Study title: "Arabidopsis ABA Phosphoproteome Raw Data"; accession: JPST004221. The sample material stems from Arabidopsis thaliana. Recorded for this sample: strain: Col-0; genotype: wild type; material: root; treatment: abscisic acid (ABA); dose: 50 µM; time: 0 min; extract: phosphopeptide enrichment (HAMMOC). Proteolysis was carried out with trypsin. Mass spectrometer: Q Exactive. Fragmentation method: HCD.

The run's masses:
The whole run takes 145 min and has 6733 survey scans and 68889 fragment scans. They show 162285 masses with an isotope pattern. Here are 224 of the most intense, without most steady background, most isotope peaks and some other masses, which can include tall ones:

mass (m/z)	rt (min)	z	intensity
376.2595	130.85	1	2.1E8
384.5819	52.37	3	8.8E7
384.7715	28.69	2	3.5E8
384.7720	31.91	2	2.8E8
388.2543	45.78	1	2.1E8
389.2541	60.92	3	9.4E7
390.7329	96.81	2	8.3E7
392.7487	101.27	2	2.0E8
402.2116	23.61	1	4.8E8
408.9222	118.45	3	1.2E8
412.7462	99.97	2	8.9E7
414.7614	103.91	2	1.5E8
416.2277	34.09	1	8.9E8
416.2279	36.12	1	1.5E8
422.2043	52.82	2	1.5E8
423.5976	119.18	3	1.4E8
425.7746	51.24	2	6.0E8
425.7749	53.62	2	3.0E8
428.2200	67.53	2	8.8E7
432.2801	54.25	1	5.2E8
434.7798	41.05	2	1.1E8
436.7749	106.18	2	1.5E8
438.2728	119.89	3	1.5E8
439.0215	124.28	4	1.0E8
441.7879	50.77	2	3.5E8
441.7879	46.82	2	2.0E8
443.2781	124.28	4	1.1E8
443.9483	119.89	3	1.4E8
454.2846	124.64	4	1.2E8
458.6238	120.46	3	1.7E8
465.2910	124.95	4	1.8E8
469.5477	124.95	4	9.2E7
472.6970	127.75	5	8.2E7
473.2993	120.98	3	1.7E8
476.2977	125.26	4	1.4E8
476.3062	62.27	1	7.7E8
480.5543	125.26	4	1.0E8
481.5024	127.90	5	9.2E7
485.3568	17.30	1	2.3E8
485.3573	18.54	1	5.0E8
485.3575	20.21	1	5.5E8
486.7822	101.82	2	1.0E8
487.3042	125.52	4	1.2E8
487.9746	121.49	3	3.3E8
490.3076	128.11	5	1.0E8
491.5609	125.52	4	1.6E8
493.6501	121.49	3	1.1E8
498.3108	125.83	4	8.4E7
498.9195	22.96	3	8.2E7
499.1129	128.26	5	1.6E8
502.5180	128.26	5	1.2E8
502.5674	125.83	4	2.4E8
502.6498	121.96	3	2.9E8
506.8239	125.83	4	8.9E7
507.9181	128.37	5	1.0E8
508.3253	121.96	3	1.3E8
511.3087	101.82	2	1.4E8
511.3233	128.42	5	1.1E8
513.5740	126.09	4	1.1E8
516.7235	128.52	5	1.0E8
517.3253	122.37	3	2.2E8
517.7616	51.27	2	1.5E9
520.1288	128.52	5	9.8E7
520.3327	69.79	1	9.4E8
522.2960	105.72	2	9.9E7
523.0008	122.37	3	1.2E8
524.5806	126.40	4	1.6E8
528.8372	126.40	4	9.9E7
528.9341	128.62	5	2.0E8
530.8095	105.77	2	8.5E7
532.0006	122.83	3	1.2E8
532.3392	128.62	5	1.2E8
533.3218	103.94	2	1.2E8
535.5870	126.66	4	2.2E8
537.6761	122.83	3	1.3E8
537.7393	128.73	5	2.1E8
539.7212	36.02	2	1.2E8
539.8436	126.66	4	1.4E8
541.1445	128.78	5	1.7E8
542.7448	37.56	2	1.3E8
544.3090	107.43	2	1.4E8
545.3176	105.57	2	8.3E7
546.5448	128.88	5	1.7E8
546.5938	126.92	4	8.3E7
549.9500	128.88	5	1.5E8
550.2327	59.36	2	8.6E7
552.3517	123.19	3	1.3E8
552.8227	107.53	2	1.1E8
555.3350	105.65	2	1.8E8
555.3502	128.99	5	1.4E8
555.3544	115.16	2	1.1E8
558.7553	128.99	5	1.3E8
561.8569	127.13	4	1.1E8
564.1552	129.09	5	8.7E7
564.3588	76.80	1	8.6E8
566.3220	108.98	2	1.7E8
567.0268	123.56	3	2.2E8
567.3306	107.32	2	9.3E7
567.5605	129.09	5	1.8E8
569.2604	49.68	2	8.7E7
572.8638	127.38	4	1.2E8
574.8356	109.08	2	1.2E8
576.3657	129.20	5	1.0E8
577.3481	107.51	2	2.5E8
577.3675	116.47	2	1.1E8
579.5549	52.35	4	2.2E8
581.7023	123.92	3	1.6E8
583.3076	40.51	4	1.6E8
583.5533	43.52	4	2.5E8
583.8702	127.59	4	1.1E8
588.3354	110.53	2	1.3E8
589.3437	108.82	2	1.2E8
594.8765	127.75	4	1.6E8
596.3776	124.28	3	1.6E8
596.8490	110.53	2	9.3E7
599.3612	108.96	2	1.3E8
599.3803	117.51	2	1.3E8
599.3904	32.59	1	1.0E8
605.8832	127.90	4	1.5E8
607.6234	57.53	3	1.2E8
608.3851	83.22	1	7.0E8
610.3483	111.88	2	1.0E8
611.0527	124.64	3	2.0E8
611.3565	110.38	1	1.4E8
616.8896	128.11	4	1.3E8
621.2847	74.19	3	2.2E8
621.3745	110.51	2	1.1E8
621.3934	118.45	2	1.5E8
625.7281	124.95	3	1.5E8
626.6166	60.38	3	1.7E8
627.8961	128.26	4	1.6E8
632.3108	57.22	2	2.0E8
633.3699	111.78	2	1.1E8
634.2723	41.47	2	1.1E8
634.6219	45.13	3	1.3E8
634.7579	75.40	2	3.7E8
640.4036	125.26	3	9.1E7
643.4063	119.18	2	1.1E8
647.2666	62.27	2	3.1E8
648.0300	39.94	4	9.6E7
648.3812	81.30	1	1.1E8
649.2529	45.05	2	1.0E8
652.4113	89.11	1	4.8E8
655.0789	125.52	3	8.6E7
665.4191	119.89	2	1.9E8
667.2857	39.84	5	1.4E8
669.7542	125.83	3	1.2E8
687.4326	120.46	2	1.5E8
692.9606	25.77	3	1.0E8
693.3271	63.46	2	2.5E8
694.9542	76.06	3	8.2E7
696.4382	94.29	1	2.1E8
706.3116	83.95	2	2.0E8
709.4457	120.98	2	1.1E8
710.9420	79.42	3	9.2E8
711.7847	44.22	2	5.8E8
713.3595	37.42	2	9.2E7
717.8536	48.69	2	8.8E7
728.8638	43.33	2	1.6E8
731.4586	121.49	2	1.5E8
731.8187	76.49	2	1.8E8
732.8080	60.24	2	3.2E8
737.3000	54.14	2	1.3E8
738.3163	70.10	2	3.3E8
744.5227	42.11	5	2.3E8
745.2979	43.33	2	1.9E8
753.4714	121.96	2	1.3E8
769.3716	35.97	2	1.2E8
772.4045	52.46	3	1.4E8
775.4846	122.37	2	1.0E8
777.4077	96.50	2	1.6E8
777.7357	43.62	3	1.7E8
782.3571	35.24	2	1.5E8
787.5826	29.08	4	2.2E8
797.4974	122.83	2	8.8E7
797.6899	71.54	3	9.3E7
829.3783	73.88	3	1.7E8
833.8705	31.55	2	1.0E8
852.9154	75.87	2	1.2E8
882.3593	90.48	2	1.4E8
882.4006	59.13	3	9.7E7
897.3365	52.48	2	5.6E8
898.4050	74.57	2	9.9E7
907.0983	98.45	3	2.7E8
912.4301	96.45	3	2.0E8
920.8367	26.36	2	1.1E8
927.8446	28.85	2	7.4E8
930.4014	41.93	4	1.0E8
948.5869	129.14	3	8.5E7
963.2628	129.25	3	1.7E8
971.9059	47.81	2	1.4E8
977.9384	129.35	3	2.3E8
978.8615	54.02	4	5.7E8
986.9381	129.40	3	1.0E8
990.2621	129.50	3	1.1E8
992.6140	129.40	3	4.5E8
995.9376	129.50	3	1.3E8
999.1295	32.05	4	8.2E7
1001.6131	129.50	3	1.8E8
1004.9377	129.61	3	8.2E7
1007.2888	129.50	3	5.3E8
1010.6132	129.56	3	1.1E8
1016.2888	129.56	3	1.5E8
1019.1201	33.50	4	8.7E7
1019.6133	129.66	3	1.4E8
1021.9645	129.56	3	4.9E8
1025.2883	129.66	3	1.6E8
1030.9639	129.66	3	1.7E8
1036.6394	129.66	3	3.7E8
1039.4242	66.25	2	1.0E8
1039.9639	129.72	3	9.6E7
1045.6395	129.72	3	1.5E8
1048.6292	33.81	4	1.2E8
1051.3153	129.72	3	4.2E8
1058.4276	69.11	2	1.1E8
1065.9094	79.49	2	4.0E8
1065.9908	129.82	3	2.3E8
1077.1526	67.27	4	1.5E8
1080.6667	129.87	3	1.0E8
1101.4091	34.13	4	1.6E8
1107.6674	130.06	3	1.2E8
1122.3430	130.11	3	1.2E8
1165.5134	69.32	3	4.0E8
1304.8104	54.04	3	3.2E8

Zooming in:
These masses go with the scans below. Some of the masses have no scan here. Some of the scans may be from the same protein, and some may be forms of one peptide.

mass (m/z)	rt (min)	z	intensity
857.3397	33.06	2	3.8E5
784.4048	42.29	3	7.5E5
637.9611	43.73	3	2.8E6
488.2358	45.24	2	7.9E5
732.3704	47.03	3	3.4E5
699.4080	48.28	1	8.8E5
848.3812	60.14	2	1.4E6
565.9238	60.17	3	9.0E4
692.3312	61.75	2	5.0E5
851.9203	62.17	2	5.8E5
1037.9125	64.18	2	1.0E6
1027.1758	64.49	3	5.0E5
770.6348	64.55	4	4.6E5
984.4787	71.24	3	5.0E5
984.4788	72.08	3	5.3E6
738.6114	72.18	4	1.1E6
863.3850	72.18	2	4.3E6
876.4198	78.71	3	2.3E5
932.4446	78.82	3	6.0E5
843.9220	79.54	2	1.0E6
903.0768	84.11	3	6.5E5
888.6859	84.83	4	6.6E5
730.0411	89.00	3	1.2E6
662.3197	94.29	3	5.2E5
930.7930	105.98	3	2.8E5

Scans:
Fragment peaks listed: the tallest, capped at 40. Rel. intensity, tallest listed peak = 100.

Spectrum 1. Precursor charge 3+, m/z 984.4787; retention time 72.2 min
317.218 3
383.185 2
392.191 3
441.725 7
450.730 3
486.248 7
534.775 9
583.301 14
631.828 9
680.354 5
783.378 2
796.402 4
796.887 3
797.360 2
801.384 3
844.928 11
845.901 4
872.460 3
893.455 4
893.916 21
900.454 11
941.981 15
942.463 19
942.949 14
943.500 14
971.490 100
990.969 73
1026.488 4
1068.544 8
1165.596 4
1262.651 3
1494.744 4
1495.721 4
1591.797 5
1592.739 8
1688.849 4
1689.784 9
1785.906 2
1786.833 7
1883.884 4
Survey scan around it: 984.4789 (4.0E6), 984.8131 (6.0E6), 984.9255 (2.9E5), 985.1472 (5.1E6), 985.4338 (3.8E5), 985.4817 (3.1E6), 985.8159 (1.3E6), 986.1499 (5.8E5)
What each peak is: {"y3": 317.218, "b9-H2O(2+)": 392.191, "b10-H2O(2+)": 441.725, "b10(2+)": 450.730, "b11(2+)": 486.248, "b12(2+)": 534.775, "b13(2+)": 583.301, "b14(2+)": 631.828, "b15(2+)": 680.354, "b9-H2O": 783.378, "y16-H3PO4(2+)": 796.402, "b9": 801.384, "y17-H3PO4(2+)": 844.928, "a10": 872.460, "y18-H3PO4(2+)": 893.455, "y17(2+)": 893.916, "b10": 900.454, "y19-H3PO4(2+)": 941.981, "a11": 943.500, "b11": 971.490, "y19(2+)": 990.969, "y20(2+)": 1026.488, "b12": 1068.544, "b13": 1165.596, "b14": 1262.651, "y15-H3PO4": 1494.744, "y16-H3PO4": 1591.797, "y17-H3PO4": 1688.849, "y16": 1689.784, "y18-H3PO4": 1785.906, "y17": 1786.833, "y18": 1883.884}
Best hit: RVDAGGASSVAPPPPPPTNVES[Phospho]GGEEVAVK, 80%; alternatively RVDAGGASSVAPPPPPPT[Phospho]NVESGGEEVAVK, 5%
Positional isomers that this scan does not fully resolve.

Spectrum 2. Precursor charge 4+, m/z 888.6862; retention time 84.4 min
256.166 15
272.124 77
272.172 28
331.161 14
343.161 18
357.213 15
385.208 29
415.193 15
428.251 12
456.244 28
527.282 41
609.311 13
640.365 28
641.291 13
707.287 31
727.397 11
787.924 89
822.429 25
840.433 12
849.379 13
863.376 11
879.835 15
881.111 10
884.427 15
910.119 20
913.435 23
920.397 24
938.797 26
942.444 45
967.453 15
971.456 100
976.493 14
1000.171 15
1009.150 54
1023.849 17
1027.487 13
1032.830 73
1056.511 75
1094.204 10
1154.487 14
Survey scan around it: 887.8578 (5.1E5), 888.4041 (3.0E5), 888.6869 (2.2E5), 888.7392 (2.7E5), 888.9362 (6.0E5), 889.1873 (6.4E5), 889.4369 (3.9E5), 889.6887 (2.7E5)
What each peak is: {"internal ALA": 256.166, "b3": 272.124, "a4": 357.213, "b4": 385.208, "internal QASQ": 415.193, "a5": 428.251, "b5": 456.244, "b6": 527.282, "b7": 640.365, "b8": 727.397, "y15(2+)": 787.924, "y16-H3PO4(2+)": 822.429, "prec-NH3(4+)": 884.427, "y26(3+)": 913.435, "y27(3+)": 942.444, "y28(3+)": 971.456, "y29(3+)": 1009.150, "y30(3+)": 1032.830, "y31(3+)": 1056.511, "y32(3+)": 1094.204}
Best hit: AEALAALSSAFNSSSSSTKS[Phospho]PPPPRPVGTSQASQR, 70%; alternatively other, 30%

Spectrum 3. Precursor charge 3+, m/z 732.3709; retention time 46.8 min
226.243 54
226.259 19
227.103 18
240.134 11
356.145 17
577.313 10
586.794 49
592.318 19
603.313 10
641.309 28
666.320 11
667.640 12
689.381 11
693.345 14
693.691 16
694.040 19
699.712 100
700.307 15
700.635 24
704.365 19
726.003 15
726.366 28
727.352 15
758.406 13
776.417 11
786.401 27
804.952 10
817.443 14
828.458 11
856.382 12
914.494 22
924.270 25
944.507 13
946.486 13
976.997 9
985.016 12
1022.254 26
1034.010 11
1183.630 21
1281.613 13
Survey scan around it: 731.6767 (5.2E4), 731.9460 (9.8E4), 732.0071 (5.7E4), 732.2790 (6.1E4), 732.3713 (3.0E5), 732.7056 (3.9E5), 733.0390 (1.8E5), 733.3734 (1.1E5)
What each peak is: {"b2-NH3": 227.103, "internal PAA": 240.134, "b12(2+)": 577.313, "y13-H3PO4(2+)": 592.318, "y13(2+)": 641.309, "y7": 689.381, "prec-H3PO4(3+)": 699.712, "prec-H2O(3+)": 726.366, "y8-H3PO4": 758.406, "b8": 786.401, "y17-H3PO4(2+)": 804.952, "y8": 856.382, "b9": 914.494, "y10-H3PO4": 944.507, "y21-H3PO4(2+)": 985.016, "y21(2+)": 1034.010, "y13-H3PO4": 1183.630, "y13": 1281.613}
Best hit: KDGTSPTVKPAASVS[Phospho]GGVETVK, 70%; alternatively KDGTSPTVKPAAS[Phospho]VSGGVETVK, 15%; alternatively other, 15%
Positional isomers that this scan does not fully resolve.

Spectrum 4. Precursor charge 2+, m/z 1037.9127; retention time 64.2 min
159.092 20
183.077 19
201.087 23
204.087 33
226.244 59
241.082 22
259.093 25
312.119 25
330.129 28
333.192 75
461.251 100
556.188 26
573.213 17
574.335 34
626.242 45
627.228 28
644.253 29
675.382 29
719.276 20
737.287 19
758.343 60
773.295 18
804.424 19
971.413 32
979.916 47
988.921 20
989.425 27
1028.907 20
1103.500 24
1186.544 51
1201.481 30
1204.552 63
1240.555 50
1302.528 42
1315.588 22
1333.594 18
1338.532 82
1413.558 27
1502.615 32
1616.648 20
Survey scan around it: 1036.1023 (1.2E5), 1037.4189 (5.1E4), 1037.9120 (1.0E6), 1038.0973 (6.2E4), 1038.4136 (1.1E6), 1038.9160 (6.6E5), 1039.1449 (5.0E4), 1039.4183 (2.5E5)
What each peak is: {"imm(W)": 159.092, "b2-H2O": 183.077, "b2": 201.087, "internal EE-H2O": 241.082, "internal EE": 259.093, "b3-H2O": 312.119, "b3": 330.129, "y2": 333.192, "y4": 461.251, "b5-NH3": 556.188, "b5": 573.213, "y5": 574.335, "b6-H2O": 626.242, "b6-NH3": 627.228, "b6": 644.253, "y6": 675.382, "b7": 773.295, "y7": 804.424, "prec-NH3(2+)": 1028.907, "y10-NH3": 1103.500, "y12-NH3": 1413.558}
Best hit: EAEENAET[Phospho]SDNETLGAWK at M+1, 90%

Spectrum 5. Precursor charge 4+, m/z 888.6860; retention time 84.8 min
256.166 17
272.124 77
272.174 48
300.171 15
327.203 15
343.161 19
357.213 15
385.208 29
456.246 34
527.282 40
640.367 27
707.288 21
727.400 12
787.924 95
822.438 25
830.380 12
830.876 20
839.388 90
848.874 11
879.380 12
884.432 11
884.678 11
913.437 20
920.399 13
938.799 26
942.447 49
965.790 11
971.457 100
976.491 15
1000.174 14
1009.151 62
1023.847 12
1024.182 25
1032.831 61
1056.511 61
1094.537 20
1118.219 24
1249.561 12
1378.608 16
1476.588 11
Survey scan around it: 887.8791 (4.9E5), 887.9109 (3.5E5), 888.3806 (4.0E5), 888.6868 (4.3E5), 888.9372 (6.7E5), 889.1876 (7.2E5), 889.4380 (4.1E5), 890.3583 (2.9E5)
What each peak is: {"internal ALA": 256.166, "b3": 272.124, "internal ALAA": 327.203, "a4": 357.213, "b4": 385.208, "b5": 456.246, "b6": 527.282, "b7": 640.367, "b8": 727.400, "y15(2+)": 787.924, "y16-H3PO4(2+)": 822.438, "prec-NH3(4+)": 884.432, "prec-NH3(4+) M+1": 884.678, "y26(3+)": 913.437, "y27(3+)": 942.447, "y28(3+)": 971.457, "y29(3+)": 1009.151, "y30(3+)": 1032.831, "y31(3+)": 1056.511}
Best hit: AEALAALSSAFNSSSSSTKS[Phospho]PPPPRPVGTSQASQR, 75%; alternatively other, 25%

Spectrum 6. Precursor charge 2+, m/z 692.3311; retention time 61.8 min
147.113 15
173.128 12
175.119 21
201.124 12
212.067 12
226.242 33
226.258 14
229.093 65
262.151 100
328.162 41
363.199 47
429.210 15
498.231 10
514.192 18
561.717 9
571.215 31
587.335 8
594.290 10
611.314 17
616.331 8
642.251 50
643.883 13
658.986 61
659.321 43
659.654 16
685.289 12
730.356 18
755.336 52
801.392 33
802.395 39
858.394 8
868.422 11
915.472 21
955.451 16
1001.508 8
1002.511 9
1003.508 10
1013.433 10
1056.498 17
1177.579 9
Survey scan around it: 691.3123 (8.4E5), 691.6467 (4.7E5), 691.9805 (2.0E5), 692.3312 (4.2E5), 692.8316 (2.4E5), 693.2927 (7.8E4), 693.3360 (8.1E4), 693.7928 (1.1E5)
What each peak is: {"internal VT-CO": 173.128, "y1": 175.119, "internal VT": 201.124, "b2-NH3": 212.067, "b2": 229.093, "y2": 262.151, "b3": 328.162, "y3": 363.199, "b4": 429.210, "b5-H2O": 498.231, "y4": 514.192, "y5": 571.215, "b6-H2O": 611.314, "y6": 642.251, "y7": 755.336, "y8": 868.422, "y9": 955.451, "y10": 1056.498}
Best hit: NNVTSIIAGC[Trioxidation]TSR, 90%

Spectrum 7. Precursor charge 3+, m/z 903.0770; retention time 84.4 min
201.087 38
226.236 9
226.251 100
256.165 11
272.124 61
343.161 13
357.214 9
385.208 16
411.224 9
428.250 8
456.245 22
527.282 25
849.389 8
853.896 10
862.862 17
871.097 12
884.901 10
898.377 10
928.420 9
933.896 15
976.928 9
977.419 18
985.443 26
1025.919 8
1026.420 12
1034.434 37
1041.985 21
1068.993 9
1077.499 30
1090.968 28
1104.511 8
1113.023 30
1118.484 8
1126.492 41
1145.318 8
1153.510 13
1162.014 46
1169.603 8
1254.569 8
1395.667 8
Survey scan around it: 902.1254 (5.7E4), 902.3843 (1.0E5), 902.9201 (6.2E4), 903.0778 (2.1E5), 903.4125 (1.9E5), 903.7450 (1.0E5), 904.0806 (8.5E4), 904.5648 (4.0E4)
What each peak is: {"b2": 201.087, "internal ALA": 256.165, "b3": 272.124, "a4": 357.214, "b4": 385.208, "a5": 428.250, "b5": 456.245, "b6": 527.282, "y15-H3PO4(2+)": 849.389, "y16-H3PO4(2+)": 884.901, "y15(2+)": 898.377, "y17-H3PO4(2+)": 928.420, "y16(2+)": 933.896, "y17(2+)": 977.419, "y18-H3PO4(2+)": 985.443, "y18-NH3(2+)": 1025.919, "y18-NH3(2+) M+1": 1026.420, "y18(2+)": 1034.434, "y19-H3PO4(2+)": 1041.985, "y20-H3PO4(2+)": 1077.499, "y19(2+)": 1090.968, "y21-H3PO4(2+)": 1113.023, "y20(2+)": 1126.492, "y21-NH3(2+)": 1153.510, "y21(2+)": 1162.014}
Best hit: AEALAALNSAFNSSSNRPAYS[Phospho]SQDR, 35%; alternatively AEALAALNSAFNSSSNRPAYSS[Phospho]QDR, 30%; alternatively AEALAALNSAFNSSS[Phospho]NRPAYSSQDR, 10%; alternatively AEALAALNSAFNSS[Phospho]SNRPAYSSQDR, 10%; alternatively other, 15%
Positional isomers that this scan does not fully resolve.

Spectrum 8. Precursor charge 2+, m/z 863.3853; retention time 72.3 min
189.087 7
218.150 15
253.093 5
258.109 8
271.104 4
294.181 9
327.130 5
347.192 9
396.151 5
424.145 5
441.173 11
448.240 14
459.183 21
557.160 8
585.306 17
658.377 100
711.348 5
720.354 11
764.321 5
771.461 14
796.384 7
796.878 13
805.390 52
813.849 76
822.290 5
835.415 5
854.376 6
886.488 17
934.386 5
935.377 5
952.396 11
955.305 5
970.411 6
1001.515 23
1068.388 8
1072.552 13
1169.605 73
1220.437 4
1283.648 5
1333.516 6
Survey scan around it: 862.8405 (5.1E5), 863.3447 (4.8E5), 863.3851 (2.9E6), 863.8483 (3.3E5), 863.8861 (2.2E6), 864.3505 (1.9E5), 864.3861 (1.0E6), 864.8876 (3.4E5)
What each peak is: {"b2": 189.087, "y2": 218.150, "b3-H3PO4": 258.109, "y3": 347.192, "y4": 448.240, "b5-H3PO4": 459.183, "b5": 557.160, "y11(2+)": 585.306, "y6": 658.377, "y14-H3PO4(2+)": 720.354, "y7": 771.461, "prec-H2O(2+)": 854.376, "y8": 886.488, "b9": 955.305, "b10-H3PO4": 970.411, "y9": 1001.515, "b10": 1068.388, "y10": 1072.552, "y11": 1169.605, "y12": 1283.648}
Best hit: STS[Phospho]SNPADDIPLTEAK, 60%; alternatively STSS[Phospho]NPADDIPLTEAK, 40%
Positional isomers that this scan does not fully resolve.

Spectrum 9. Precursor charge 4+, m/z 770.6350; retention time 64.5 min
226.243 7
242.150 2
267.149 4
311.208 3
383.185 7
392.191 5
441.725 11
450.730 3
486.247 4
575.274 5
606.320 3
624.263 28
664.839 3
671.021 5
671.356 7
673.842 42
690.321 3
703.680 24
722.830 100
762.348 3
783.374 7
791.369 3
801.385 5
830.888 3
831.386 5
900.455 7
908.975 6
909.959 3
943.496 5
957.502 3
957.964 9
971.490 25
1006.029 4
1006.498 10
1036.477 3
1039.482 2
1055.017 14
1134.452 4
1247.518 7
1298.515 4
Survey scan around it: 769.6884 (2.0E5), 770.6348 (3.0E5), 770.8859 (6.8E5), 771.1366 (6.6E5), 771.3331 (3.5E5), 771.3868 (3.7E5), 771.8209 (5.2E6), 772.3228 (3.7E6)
What each peak is: {"b9-H2O(2+)": 392.191, "b10-H2O(2+)": 441.725, "b10(2+)": 450.730, "b11(2+)": 486.247, "internal PPPTNV": 606.320, "y20(3+)": 703.680, "b9-H2O": 783.374, "b9": 801.385, "b10": 900.455, "y18-H3PO4(2+)": 908.975, "a11": 943.496, "y19-H3PO4(2+)": 957.502, "y18(2+)": 957.964, "b11": 971.490, "y20-H3PO4(2+)": 1006.029, "y19(2+)": 1006.498, "y20(2+)": 1055.017}
Best hit: RVDAGGASSVAPPPPPPTNVES[Phospho]GGEEVAVKK, 50%; alternatively RVDAGGASSVAPPPPPPT[Phospho]NVESGGEEVAVKK, 10%; alternatively other, 40%
Positional isomers that this scan does not fully resolve.

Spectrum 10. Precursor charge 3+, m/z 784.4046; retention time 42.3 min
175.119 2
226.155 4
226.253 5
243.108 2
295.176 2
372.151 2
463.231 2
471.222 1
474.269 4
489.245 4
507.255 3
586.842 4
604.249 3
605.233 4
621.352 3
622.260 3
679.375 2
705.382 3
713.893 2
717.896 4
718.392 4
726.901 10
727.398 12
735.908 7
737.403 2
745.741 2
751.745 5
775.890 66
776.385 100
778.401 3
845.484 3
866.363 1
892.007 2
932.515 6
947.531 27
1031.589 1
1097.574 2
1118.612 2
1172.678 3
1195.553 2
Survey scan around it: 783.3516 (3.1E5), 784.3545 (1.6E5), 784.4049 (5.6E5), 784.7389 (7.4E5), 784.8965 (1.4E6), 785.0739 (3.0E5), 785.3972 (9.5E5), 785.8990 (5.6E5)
What each peak is: {"y1": 175.119, "b5-H3PO4": 471.222, "y14(2+)": 679.375, "prec-H3PO4(3+)": 751.745, "prec-H2O(3+)": 778.401, "y8": 845.484, "b8": 866.363, "y18(2+)": 892.007, "y9": 932.515, "y10": 1031.589, "y11": 1118.612}
Best hit: KDGTS[Phospho]PTVKPAASVSGGVETVKR, 80%; alternatively KDGT[Phospho]SPTVKPAASVSGGVETVKR, 10%
Positional isomers that this scan does not fully resolve.

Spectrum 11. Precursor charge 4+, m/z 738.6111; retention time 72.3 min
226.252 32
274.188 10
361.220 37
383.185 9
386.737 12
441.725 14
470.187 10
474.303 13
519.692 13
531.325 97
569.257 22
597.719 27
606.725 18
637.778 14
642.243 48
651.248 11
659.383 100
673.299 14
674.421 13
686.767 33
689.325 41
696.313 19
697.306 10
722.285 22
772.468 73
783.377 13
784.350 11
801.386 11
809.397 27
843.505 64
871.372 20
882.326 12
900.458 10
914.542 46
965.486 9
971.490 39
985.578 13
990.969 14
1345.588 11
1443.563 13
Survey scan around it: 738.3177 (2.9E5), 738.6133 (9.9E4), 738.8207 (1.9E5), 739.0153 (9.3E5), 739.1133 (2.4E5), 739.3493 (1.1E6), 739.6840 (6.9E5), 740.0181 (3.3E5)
What each peak is: {"b10-H2O(2+)": 441.725, "b9-H2O": 783.377, "b9-NH3": 784.350, "b9": 801.386, "b10": 900.458, "b11": 971.490, "y19(2+)": 990.969}
Best hit: RVDAGGASSVAPPPPPPTNVES[Phospho]GGEEVAVK, 55%; alternatively RVDAGGASSVAPPPPPPT[Phospho]NVESGGEEVAVK, 5%; alternatively other, 40%
Positional isomers that this scan does not fully resolve.

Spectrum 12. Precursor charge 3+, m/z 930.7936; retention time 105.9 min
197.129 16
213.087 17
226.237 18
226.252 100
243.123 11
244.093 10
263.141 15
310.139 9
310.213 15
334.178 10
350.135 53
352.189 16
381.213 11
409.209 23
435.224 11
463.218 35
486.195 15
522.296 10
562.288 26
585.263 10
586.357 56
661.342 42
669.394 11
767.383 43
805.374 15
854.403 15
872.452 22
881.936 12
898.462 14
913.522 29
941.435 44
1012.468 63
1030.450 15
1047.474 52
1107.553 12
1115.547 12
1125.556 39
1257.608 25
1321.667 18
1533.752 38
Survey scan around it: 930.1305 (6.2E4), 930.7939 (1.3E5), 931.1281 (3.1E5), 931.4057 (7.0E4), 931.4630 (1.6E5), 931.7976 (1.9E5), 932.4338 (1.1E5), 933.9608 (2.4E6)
What each peak is: {"internal PV": 197.129, "internal PD": 213.087, "internal NE": 244.093, "internal PDP": 310.139, "internal PVL": 310.213, "b3": 350.135, "internal PDPV": 409.209, "a4": 435.224, "b4": 463.218, "internal NENQ": 486.195, "internal PDPVL": 522.296, "b5": 562.288, "y5": 586.357, "y12(2+)": 661.342, "y6-H2O": 669.394, "y14(2+)": 767.383, "b7": 805.374, "y7": 854.403, "y16(2+)": 872.452, "y8": 941.435, "y9": 1012.468, "b9-NH3": 1030.450, "b9": 1047.474, "y10-H2O": 1107.553, "y10": 1125.556, "b11": 1257.608, "y12": 1321.667, "y14": 1533.752}
Best hit: SDFIVNENQPLPDPVLASS[Phospho]TPQTIK, 70%; alternatively SDFIVNENQPLPDPVLASST[Phospho]PQTIK, 25%
Positional isomers that this scan does not fully resolve.

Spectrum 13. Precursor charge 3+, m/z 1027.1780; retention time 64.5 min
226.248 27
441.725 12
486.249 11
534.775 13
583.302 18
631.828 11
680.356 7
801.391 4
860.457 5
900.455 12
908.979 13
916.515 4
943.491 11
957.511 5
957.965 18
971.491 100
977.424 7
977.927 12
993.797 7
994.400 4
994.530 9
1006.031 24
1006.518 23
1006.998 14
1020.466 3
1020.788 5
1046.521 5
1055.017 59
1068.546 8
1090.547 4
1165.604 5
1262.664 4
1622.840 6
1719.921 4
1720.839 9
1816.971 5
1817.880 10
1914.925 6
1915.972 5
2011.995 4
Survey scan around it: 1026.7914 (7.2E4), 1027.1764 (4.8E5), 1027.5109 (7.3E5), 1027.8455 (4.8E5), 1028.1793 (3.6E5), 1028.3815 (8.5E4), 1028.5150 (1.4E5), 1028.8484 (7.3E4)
What each peak is: {"b10-H2O(2+)": 441.725, "b11(2+)": 486.249, "b12(2+)": 534.775, "b13(2+)": 583.302, "b14(2+)": 631.828, "b15(2+)": 680.356, "b9": 801.391, "y17-H3PO4(2+)": 860.457, "b10": 900.455, "y18-H3PO4(2+)": 908.979, "y9": 916.515, "a11": 943.491, "y19-H3PO4(2+)": 957.511, "y18(2+)": 957.965, "b11": 971.491, "prec-H3PO4(3+)": 994.530, "y20-H3PO4(2+)": 1006.031, "y20(2+)": 1055.017, "b12": 1068.546, "y21(2+)": 1090.547, "b13": 1165.604, "b14": 1262.664, "y16-H3PO4": 1622.840, "y16": 1720.839, "y17": 1817.880, "y18": 1914.925, "y19": 2011.995}
Best hit: RVDAGGASSVAPPPPPPTNVES[Phospho]GGEEVAVKK, 70%; alternatively RVDAGGASSVAPPPPPPT[Phospho]NVESGGEEVAVKK, 20%
Positional isomers that this scan does not fully resolve.

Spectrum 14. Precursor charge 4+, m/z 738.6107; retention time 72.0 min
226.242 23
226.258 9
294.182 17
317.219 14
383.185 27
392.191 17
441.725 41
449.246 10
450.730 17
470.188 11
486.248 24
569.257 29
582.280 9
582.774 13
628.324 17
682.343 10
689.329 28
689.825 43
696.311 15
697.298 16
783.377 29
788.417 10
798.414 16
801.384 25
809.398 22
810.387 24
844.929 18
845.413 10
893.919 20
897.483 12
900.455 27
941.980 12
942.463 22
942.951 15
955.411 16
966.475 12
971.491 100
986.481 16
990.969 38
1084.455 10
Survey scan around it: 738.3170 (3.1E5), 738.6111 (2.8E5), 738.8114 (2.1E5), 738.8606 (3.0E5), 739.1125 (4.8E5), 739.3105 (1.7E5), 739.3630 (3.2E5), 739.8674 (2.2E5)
What each peak is: {"y3": 317.219, "b9-H2O(2+)": 392.191, "b10-H2O(2+)": 441.725, "b10(2+)": 450.730, "b11(2+)": 486.248, "b9-H2O": 783.377, "y8": 788.417, "b9": 801.384, "y17-H3PO4(2+)": 844.929, "y17(2+)": 893.919, "b10": 900.455, "y19-H3PO4(2+)": 941.980, "y9": 955.411, "b11": 971.491, "y10-H3PO4": 986.481, "y19(2+)": 990.969, "y10": 1084.455}
Best hit: RVDAGGASSVAPPPPPPTNVES[Phospho]GGEEVAVK, 90%

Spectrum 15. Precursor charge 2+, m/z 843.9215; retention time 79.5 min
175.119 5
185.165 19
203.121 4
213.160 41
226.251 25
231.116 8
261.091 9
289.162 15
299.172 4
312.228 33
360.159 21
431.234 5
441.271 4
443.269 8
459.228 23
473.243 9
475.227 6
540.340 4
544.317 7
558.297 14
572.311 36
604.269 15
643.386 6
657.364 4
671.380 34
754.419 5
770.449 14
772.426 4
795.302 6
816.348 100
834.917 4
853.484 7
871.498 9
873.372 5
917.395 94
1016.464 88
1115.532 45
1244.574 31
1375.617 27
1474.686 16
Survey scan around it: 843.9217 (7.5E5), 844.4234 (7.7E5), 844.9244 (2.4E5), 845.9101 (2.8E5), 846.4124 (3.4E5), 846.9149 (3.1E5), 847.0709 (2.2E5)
What each peak is: {"y1": 175.119, "a2": 185.165, "internal VM-CO": 203.121, "b2": 213.160, "internal VM": 231.116, "internal ME": 261.091, "y2": 289.162, "b3": 312.228, "internal VME": 360.159, "b4": 443.269, "internal VMEV": 459.228, "internal IVME": 473.243, "y4": 475.227, "a5": 544.317, "b5": 572.311, "y5": 604.269, "a6": 643.386, "b6": 671.380, "b7": 770.449, "y7": 816.348, "prec-H2O(2+)": 834.917, "b8-H2O": 853.484, "b8": 871.498, "y8": 917.395, "y9": 1016.464, "y10": 1115.532, "y11": 1244.574, "y12": 1375.617, "y13": 1474.686}
Best hit: VIVMEVVTPDEADNR, 99%

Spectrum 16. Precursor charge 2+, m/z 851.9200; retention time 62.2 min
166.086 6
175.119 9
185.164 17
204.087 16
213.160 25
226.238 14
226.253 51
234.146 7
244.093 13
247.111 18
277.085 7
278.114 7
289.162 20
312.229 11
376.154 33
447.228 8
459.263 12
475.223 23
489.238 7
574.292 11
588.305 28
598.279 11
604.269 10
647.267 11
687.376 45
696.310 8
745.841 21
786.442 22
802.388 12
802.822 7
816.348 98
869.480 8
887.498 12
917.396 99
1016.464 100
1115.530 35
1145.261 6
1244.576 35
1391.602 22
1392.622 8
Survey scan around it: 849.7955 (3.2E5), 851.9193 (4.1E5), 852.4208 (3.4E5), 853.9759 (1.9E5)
Against scan 15, this peptide measures about 16.00 Da heavier. Recurring here: that scan's y2, y4, y5, y7, y8, y9, y10 and y11. Shifted by that mass: scan 15's b4 to 459.263, b5 to 588.305, b6 to 687.376, b7 to 786.442, b8 to 887.498.
What each peak is: {"y1": 175.119, "a2": 185.164, "b2": 213.160, "internal VM[Oxidation]": 247.111, "internal M[Oxidation]E": 277.085, "y2": 289.162, "b3": 312.229, "internal VM[Oxidation]E": 376.154, "b4": 459.263, "y4": 475.223, "internal IVM[Oxidation]E": 489.238, "b5": 588.305, "y5": 604.269, "b6": 687.376, "y12(2+)": 696.310, "y13(2+)": 745.841, "b7": 786.442, "y14(2+)": 802.388, "y7": 816.348, "b8-H2O": 869.480, "b8": 887.498, "y8": 917.396, "y9": 1016.464, "y10": 1115.530, "y11": 1244.576, "y12": 1391.602}
Best hit: VIVM[Oxidation]EVVTPDEADNR, 99%

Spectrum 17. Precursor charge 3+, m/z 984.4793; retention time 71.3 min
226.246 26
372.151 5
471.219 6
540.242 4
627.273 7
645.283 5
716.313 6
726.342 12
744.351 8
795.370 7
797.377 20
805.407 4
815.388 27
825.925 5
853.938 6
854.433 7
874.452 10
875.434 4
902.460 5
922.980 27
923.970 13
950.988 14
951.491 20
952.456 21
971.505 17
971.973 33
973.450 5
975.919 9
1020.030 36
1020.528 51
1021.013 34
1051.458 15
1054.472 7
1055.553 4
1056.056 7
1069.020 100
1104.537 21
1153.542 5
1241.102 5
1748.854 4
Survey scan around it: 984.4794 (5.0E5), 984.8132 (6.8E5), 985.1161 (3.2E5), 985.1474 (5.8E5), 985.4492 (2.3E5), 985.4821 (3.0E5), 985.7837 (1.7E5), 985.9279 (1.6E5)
What each peak is: {"y16(2+)": 805.407, "y17(2+)": 853.938, "y17(2+) M+1": 854.433, "y18(2+)": 902.460, "y19(2+)": 950.988, "y19(2+) M+1": 951.491, "b11": 1051.458}
Best hit: RVDAGGASS[Phospho]VAPPPPPPTNVESGGEEVAVK, 30%; alternatively RVDAGGAS[Phospho]SVAPPPPPPTNVESGGEEVAVK, 25%; alternatively other, 45%
Positional isomers that this scan does not fully resolve.

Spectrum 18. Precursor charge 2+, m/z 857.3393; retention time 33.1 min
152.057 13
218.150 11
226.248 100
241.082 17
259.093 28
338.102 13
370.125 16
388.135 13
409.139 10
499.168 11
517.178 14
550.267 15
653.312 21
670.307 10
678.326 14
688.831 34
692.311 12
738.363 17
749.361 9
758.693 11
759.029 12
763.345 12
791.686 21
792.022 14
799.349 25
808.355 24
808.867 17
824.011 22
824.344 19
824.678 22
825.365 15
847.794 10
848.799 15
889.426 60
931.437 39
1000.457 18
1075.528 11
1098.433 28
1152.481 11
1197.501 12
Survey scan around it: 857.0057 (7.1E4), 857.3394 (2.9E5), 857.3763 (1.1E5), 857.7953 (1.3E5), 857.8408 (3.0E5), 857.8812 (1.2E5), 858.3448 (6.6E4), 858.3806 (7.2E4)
What each peak is: {"y2": 218.150, "b2-H2O": 241.082, "b2": 259.093, "b3-H2O": 370.125, "b3": 388.135, "b4-H2O": 499.168, "b4": 517.178, "y11-H3PO4(2+)": 550.267, "y6": 692.311, "y7": 763.345, "prec-H3PO4(2+)": 808.355, "y9": 931.437, "y10-H3PO4": 1000.457, "y10": 1098.433, "y11": 1197.501}
Best hit: EEEEVS[Phospho]PAADETEAK, 99%

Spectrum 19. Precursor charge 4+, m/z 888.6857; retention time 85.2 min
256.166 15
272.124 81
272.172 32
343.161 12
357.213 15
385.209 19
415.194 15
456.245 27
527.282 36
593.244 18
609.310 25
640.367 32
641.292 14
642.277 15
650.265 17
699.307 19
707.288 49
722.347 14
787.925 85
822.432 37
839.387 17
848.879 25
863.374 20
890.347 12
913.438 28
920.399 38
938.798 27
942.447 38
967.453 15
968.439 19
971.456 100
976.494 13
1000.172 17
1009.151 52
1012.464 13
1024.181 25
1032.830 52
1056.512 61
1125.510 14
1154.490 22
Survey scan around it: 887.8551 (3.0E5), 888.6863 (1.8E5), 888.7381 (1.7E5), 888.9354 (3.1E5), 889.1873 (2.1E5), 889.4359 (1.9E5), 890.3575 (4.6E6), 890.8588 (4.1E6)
What each peak is: {"internal ALA": 256.166, "b3": 272.124, "a4": 357.213, "b4": 385.209, "internal QASQ": 415.194, "b5": 456.245, "b6": 527.282, "b7": 640.367, "y15(2+)": 787.925, "y16-H3PO4(2+)": 822.432, "y26(3+)": 913.438, "y27(3+)": 942.447, "y28(3+)": 971.456, "y29(3+)": 1009.151, "y30(3+)": 1032.830, "y31(3+)": 1056.512}
Best hit: AEALAALSSAFNSSSSSTKS[Phospho]PPPPRPVGTSQASQR, 75%; alternatively other, 25%

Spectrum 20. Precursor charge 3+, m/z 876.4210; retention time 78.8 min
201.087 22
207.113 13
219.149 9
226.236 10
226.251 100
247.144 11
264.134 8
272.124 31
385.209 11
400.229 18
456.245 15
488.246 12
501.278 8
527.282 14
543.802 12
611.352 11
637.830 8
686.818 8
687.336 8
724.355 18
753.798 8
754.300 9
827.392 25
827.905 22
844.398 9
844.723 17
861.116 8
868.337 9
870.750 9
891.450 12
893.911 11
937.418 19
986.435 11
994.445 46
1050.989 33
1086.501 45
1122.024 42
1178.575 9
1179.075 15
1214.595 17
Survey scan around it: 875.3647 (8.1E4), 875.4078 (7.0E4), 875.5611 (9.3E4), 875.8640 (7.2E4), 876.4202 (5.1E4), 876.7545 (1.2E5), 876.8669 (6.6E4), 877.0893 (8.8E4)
What each peak is: {"b2": 201.087, "b3": 272.124, "b4": 385.209, "b5": 456.245, "b6": 527.282, "b17-NH3(2+)": 844.398, "prec-NH3(3+)": 870.750, "y16(2+)": 893.911, "y17(2+)": 937.418, "y18(2+)": 994.445, "y19(2+)": 1050.989, "y20(2+)": 1086.501, "y21(2+)": 1122.024, "y22(2+)": 1178.575, "y22(2+) M+1": 1179.075}
Best hit: AEALAALNSAFNSSSNRPAYSSQDR, 90%

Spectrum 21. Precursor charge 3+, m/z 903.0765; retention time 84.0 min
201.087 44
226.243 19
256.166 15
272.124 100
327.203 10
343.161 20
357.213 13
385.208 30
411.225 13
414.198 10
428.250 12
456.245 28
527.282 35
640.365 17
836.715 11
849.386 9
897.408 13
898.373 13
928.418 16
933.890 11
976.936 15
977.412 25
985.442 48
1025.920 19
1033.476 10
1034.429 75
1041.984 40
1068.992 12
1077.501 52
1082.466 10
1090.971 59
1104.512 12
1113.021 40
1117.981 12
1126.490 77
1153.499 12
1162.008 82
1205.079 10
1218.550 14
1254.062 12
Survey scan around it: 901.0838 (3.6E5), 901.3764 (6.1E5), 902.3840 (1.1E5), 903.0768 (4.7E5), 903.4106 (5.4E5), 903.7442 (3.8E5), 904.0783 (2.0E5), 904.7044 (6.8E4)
What each peak is: {"b2": 201.087, "internal ALA": 256.166, "b3": 272.124, "internal ALAA": 327.203, "a4": 357.213, "b4": 385.208, "a5": 428.250, "b5": 456.245, "b6": 527.282, "b7": 640.365, "y15-H3PO4(2+)": 849.386, "y15(2+)": 898.373, "y17-H3PO4(2+)": 928.418, "y16(2+)": 933.890, "y17(2+)": 977.412, "y18-H3PO4(2+)": 985.442, "y18-NH3(2+)": 1025.920, "y18(2+)": 1034.429, "y19-H3PO4(2+)": 1041.984, "y20-H3PO4(2+)": 1077.501, "y19-NH3(2+)": 1082.466, "y19(2+)": 1090.971, "y21-H3PO4(2+)": 1113.021, "y20-NH3(2+)": 1117.981, "y20(2+)": 1126.490, "y21-NH3(2+)": 1153.499, "y21(2+)": 1162.008, "y23-H3PO4(2+)": 1205.079, "y22(2+)": 1218.550, "y23(2+)": 1254.062}
Best hit: AEALAALNSAFNSSSNRPAYS[Phospho]SQDR, 40%; alternatively AEALAALNSAFNSSSNRPAYSS[Phospho]QDR, 30%; alternatively AEALAALNSAFNSS[Phospho]SNRPAYSSQDR, 5%; alternatively AEALAALNSAFNSSS[Phospho]NRPAYSSQDR, 5%; alternatively other, 20%
Positional isomers that this scan does not fully resolve.

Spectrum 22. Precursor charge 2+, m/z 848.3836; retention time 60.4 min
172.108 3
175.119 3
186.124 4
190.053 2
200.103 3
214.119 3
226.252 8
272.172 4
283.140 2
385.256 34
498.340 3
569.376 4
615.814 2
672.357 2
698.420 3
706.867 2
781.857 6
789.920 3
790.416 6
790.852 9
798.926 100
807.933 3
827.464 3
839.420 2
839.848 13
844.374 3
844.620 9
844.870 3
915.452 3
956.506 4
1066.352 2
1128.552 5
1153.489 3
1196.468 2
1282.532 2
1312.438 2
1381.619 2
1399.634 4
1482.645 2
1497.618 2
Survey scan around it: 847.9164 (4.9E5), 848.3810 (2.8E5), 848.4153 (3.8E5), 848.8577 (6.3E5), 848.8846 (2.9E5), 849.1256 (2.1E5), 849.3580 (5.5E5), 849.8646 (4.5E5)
What each peak is: {"y1": 175.119, "a2": 186.124, "b2": 214.119, "y2": 272.172, "b3-H2O": 283.140, "y10": 1153.489, "y11": 1282.532, "y13": 1482.645}
Best hit: NVSIEADQESLAS[Phospho]PR, 70%; alternatively NVSIEADQES[Phospho]LASPR, 15%
Positional isomers that this scan does not fully resolve.

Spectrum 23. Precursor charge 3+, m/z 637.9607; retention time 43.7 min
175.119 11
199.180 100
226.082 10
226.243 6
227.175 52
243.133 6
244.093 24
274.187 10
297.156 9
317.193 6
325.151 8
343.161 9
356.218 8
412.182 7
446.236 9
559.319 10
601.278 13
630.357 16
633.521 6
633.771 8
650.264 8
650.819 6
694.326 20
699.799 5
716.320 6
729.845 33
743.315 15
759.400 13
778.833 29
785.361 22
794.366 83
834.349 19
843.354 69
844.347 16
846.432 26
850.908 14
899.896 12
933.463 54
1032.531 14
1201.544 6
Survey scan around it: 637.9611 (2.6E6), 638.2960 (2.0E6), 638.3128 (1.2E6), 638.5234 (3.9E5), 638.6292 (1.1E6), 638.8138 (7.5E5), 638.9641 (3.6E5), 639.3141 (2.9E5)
What each peak is: {"y1": 175.119, "a2": 199.180, "b2": 227.175, "internal LE": 243.133, "y2": 274.187, "b3": 356.218, "y10-H3PO4(2+)": 601.278, "y10(2+)": 650.264, "y12-H3PO4(2+)": 694.326, "y11(2+)": 699.799, "y6-H3PO4": 716.320, "y13-H3PO4(2+)": 729.845, "y12(2+)": 743.315, "y13(2+)": 778.833, "y14-H3PO4(2+)": 794.366, "y14-H2O(2+)": 834.349, "y14(2+)": 843.354, "y15-H3PO4(2+)": 850.908, "y15(2+)": 899.896, "y10-H3PO4": 1201.544}
Best hit: LLEASVNNEKDEES[Phospho]VR, 99%
Probable second peptide in the scan: ENVSSEALEAAR [z=2] - b2 244.093, y3 317.193, b3 343.161, y4 446.236, y5 559.319, y6 630.357, y7 759.400, y8 846.432, y9 933.463, y10 1032.531

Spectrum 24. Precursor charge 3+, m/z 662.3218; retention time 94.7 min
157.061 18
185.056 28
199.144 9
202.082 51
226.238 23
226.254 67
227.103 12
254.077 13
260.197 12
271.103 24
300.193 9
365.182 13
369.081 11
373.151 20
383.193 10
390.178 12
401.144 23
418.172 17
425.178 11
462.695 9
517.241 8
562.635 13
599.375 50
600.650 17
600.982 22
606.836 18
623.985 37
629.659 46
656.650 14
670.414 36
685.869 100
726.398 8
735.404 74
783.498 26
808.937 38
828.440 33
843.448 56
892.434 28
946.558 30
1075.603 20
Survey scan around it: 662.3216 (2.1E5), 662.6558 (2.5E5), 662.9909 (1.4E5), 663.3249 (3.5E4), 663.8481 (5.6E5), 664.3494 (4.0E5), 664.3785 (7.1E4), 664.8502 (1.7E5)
What each peak is: {"b2-NH3": 185.056, "b2": 202.082, "internal PE": 227.103, "y2": 260.197, "b3-H3PO4": 271.103, "y5(2+)": 300.193, "b3": 369.081, "b4-H3PO4": 418.172, "internal GTHE": 425.178, "b5-H3PO4": 517.241, "y5": 599.375, "y10(2+)": 606.836, "prec-H3PO4(3+)": 629.659, "prec-NH3(3+)": 656.650, "y6": 670.414, "y12(2+)": 685.869, "y13-H2O(2+)": 726.398, "y13(2+)": 735.404, "y7": 783.498, "y14(2+)": 808.937, "y15-H3PO4(2+)": 843.448, "y15(2+)": 892.434, "y8": 946.558, "y9": 1075.603}
Best hit: SNS[Phospho]FVGTHEYLAPEIIK, 99%

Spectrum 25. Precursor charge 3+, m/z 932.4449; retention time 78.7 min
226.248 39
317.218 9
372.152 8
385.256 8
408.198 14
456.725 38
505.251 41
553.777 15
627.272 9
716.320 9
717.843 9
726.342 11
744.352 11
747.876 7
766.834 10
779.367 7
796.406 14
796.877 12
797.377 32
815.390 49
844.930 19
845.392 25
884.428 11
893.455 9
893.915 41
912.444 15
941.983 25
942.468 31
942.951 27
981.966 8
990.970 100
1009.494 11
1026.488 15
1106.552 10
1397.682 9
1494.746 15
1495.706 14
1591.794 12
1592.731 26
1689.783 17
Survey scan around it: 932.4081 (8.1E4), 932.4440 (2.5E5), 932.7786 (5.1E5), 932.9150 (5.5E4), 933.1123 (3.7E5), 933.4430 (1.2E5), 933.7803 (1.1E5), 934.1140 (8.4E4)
Against scan 14, this peptide measures about 156.10 Da lighter. Shared peaks include scan 14's y3, y17(2+) and y19(2+). Shifted by that mass: scan 14's b10 to 744.352 (b9 here), b11 to 815.390 (b10 here).
What each peak is: {"y3": 317.218, "b8-H2O": 627.272, "b9-H2O": 726.342, "b9": 744.352, "y15-H3PO4(2+)": 747.876, "y16-H3PO4(2+)": 796.406, "b10-H2O": 797.377, "b10": 815.390, "y17-H3PO4(2+)": 844.930, "y16(2+)": 845.392, "y18-H3PO4(2+)": 893.455, "y17(2+)": 893.915, "b11": 912.444, "y19-H3PO4(2+)": 941.983, "y19-H2O(2+)": 981.966, "y19(2+)": 990.970, "b12": 1009.494, "y20(2+)": 1026.488, "b13": 1106.552, "y15-H3PO4": 1494.746, "y16-H3PO4": 1591.794, "y15": 1592.731, "y16": 1689.783}
Best hit: VDAGGASSVAPPPPPPTNVES[Phospho]GGEEVAVK, 90%

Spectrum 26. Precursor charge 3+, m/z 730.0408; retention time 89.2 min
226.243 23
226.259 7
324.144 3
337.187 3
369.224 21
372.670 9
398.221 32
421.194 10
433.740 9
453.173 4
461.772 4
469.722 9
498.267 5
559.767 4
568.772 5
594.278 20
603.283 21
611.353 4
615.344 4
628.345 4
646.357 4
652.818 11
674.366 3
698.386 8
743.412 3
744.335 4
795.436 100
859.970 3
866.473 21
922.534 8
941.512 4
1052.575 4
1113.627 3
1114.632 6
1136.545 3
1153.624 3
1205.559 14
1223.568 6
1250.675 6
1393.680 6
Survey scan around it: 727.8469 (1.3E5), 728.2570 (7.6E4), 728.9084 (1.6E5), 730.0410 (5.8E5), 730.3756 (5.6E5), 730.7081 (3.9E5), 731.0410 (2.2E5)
What each peak is: {"y3": 369.224, "y7(2+)": 398.221, "y8(2+)": 433.740, "b4": 453.173, "y4": 498.267, "y5": 611.353, "b7-H3PO4": 646.357, "y13(2+)": 674.366, "y6": 698.386, "b8-H3PO4": 743.412, "b7": 744.335, "y7": 795.436, "y17-NH3(2+)": 859.970, "y8": 866.473, "y10": 1052.575, "b11": 1136.545, "y11": 1153.624, "b12-H2O": 1205.559, "b12": 1223.568, "y12": 1250.675, "b14": 1393.680}
Best hit: LAST[Phospho]PPPPPPTSVAPSLEPPR, 60%; alternatively LAS[Phospho]TPPPPPPTSVAPSLEPPR, 35%
Positional isomers that this scan does not fully resolve.

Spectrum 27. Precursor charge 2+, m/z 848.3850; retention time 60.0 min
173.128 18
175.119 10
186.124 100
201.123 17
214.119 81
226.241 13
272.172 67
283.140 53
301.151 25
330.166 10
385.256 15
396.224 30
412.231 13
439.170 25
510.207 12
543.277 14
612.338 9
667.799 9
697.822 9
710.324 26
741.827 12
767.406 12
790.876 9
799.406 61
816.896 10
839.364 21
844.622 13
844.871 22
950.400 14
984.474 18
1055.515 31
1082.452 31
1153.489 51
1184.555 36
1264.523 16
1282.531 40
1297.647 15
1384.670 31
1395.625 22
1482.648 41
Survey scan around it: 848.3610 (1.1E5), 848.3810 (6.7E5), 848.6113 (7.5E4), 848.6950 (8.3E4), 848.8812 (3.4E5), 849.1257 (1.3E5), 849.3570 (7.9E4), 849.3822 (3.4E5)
What each peak is: {"internal SI-CO": 173.128, "y1": 175.119, "a2": 186.124, "internal SI": 201.123, "b2": 214.119, "y2": 272.172, "b3-H2O": 283.140, "b3": 301.151, "internal SIE": 330.166, "b4-H2O": 396.224, "y4-H3PO4": 412.231, "y3": 439.170, "y4": 510.207, "b5": 543.277, "y6": 710.324, "y13(2+)": 741.827, "y7": 839.364, "y8-NH3": 950.400, "y9-H3PO4": 984.474, "y10-H3PO4": 1055.515, "y9": 1082.452, "y10": 1153.489, "y11-H3PO4": 1184.555, "y11-H2O": 1264.523, "y11": 1282.531, "y12-H3PO4": 1297.647, "y13-H3PO4": 1384.670, "y12": 1395.625, "y13": 1482.648}
Best hit: NVSIEADQESLAS[Phospho]PR, 99%

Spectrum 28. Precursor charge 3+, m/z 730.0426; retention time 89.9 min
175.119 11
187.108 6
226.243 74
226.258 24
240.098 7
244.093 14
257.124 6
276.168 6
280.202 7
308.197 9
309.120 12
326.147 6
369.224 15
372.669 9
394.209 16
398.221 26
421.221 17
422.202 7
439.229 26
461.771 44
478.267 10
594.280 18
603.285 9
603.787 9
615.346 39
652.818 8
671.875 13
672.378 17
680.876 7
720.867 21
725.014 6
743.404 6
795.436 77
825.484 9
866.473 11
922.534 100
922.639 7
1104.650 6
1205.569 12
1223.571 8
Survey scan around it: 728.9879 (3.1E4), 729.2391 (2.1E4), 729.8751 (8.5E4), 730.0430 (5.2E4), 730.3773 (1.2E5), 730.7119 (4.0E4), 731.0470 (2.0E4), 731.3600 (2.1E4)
What each peak is: {"y1": 175.119, "y3": 369.224, "y7(2+)": 398.221, "b8-H3PO4": 743.404, "y7": 795.436, "y8": 866.473, "b12-H2O": 1205.569, "b12": 1223.571}
Best hit: LAST[Phospho]PPPPPPTSVAPSLEPPR, 45%; alternatively LAS[Phospho]TPPPPPPTSVAPSLEPPR, 20%; alternatively LASTPPPPPPTS[Phospho]VAPSLEPPR, 15%; alternatively LASTPPPPPPT[Phospho]SVAPSLEPPR, 5%
Positional isomers that this scan does not fully resolve.

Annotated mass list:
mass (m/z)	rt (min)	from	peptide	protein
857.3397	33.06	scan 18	EEEEVS[Phospho]PAADETEAK	VLN2
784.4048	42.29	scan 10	KDGTS[Phospho]PTVKPAASVSGGVETVKR (site uncertain)	T1N15.25 (Q9LP61)
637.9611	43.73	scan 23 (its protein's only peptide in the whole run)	LLEASVNNEKDEES[Phospho]VR	LRR-RLK (rests on one peptide)
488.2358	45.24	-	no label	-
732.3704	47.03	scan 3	KDGTSPTVKPAASVS[Phospho]GGVETVK (site uncertain)	T1N15.25 (Q9LP61)
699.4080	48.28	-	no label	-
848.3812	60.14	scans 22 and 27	NVSIEADQESLAS[Phospho]PR	KIPK2
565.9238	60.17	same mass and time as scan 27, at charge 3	NVSIEADQESLAS[Phospho]PR	KIPK2
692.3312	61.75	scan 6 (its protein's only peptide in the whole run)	NNVTSIIAGC[Trioxidation]TSR	CLPP4 (rests on one peptide)
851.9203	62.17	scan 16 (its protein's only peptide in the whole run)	VIVM[Oxidation]EVVTPDEADNR	IGMT5 (rests on one peptide)
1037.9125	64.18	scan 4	EAEENAET[Phospho]SDNETLGAWK at M+1	Uncharacterized protein (A0A178U9B2)
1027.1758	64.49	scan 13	RVDAGGASSVAPPPPPPTNVES[Phospho]GGEEVAVKK (site uncertain)	T1N15.25 (Q9LP61)
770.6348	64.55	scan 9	RVDAGGASSVAPPPPPPTNVES[Phospho]GGEEVAVKK (only a guess)	T1N15.25 (Q9LP61), if the peptide is right
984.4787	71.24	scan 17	RVDAGGASS[Phospho]VAPPPPPPTNVESGGEEVAVK (only a guess)	T1N15.25 (Q9LP61), if the peptide is right
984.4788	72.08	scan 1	RVDAGGASSVAPPPPPPTNVES[Phospho]GGEEVAVK (site uncertain)	T1N15.25 (Q9LP61)
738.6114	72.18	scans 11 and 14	RVDAGGASSVAPPPPPPTNVES[Phospho]GGEEVAVK	T1N15.25 (Q9LP61)
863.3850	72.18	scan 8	STS[Phospho]SNPADDIPLTEAK (site uncertain)	VLN2
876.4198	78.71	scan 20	AEALAALNSAFNSSSNRPAYSSQDR	VLN2
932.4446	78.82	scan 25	VDAGGASSVAPPPPPPTNVES[Phospho]GGEEVAVK	T1N15.25 (Q9LP61)
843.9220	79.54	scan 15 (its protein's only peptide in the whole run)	VIVMEVVTPDEADNR	IGMT5 (rests on one peptide)
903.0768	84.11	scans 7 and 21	AEALAALNSAFNSSSNRPAYS[Phospho]SQDR (site uncertain)	VLN2
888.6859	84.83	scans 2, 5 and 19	AEALAALSSAFNSSSSSTKS[Phospho]PPPPRPVGTSQASQR (uncertain)	VLN2, if the peptide is right
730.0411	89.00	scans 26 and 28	LAST[Phospho]PPPPPPTSVAPSLEPPR (site uncertain)	T1N15.25 (Q9LP61)
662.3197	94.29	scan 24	SNS[Phospho]FVGTHEYLAPEIIK	KIPK2 (or a close relative)
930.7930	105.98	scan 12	SDFIVNENQPLPDPVLASS[Phospho]TPQTIK (site uncertain)	T1N15.25 (Q9LP61)

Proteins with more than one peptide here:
- Scans 1, 3, 10, 12, 13, 14, 25, 26 and 28: 7 peptides of T1N15.25 (Q9LP61). These scans cover residues 256-301, 364-386 and 428-458 of its 594 residues. Scans 9, 11 and 17 may belong here too.
- Scans 8, 18, 20 and 21: 3 peptides of Villin-2 (VLN2, O81644). These scans cover residues 758-782, 855-870 and 885-899 of its 976 residues. Scans 2, 5, 7 and 19 may belong here too.
- Scans 22, 24 and 27: 2 peptides of Serine/threonine-protein kinase KIPK2 (KIPK2, Q9SJM3). These scans cover residues 425-439 and 795-811 of its 949 residues. 1 of the peptides could also come from a close relative.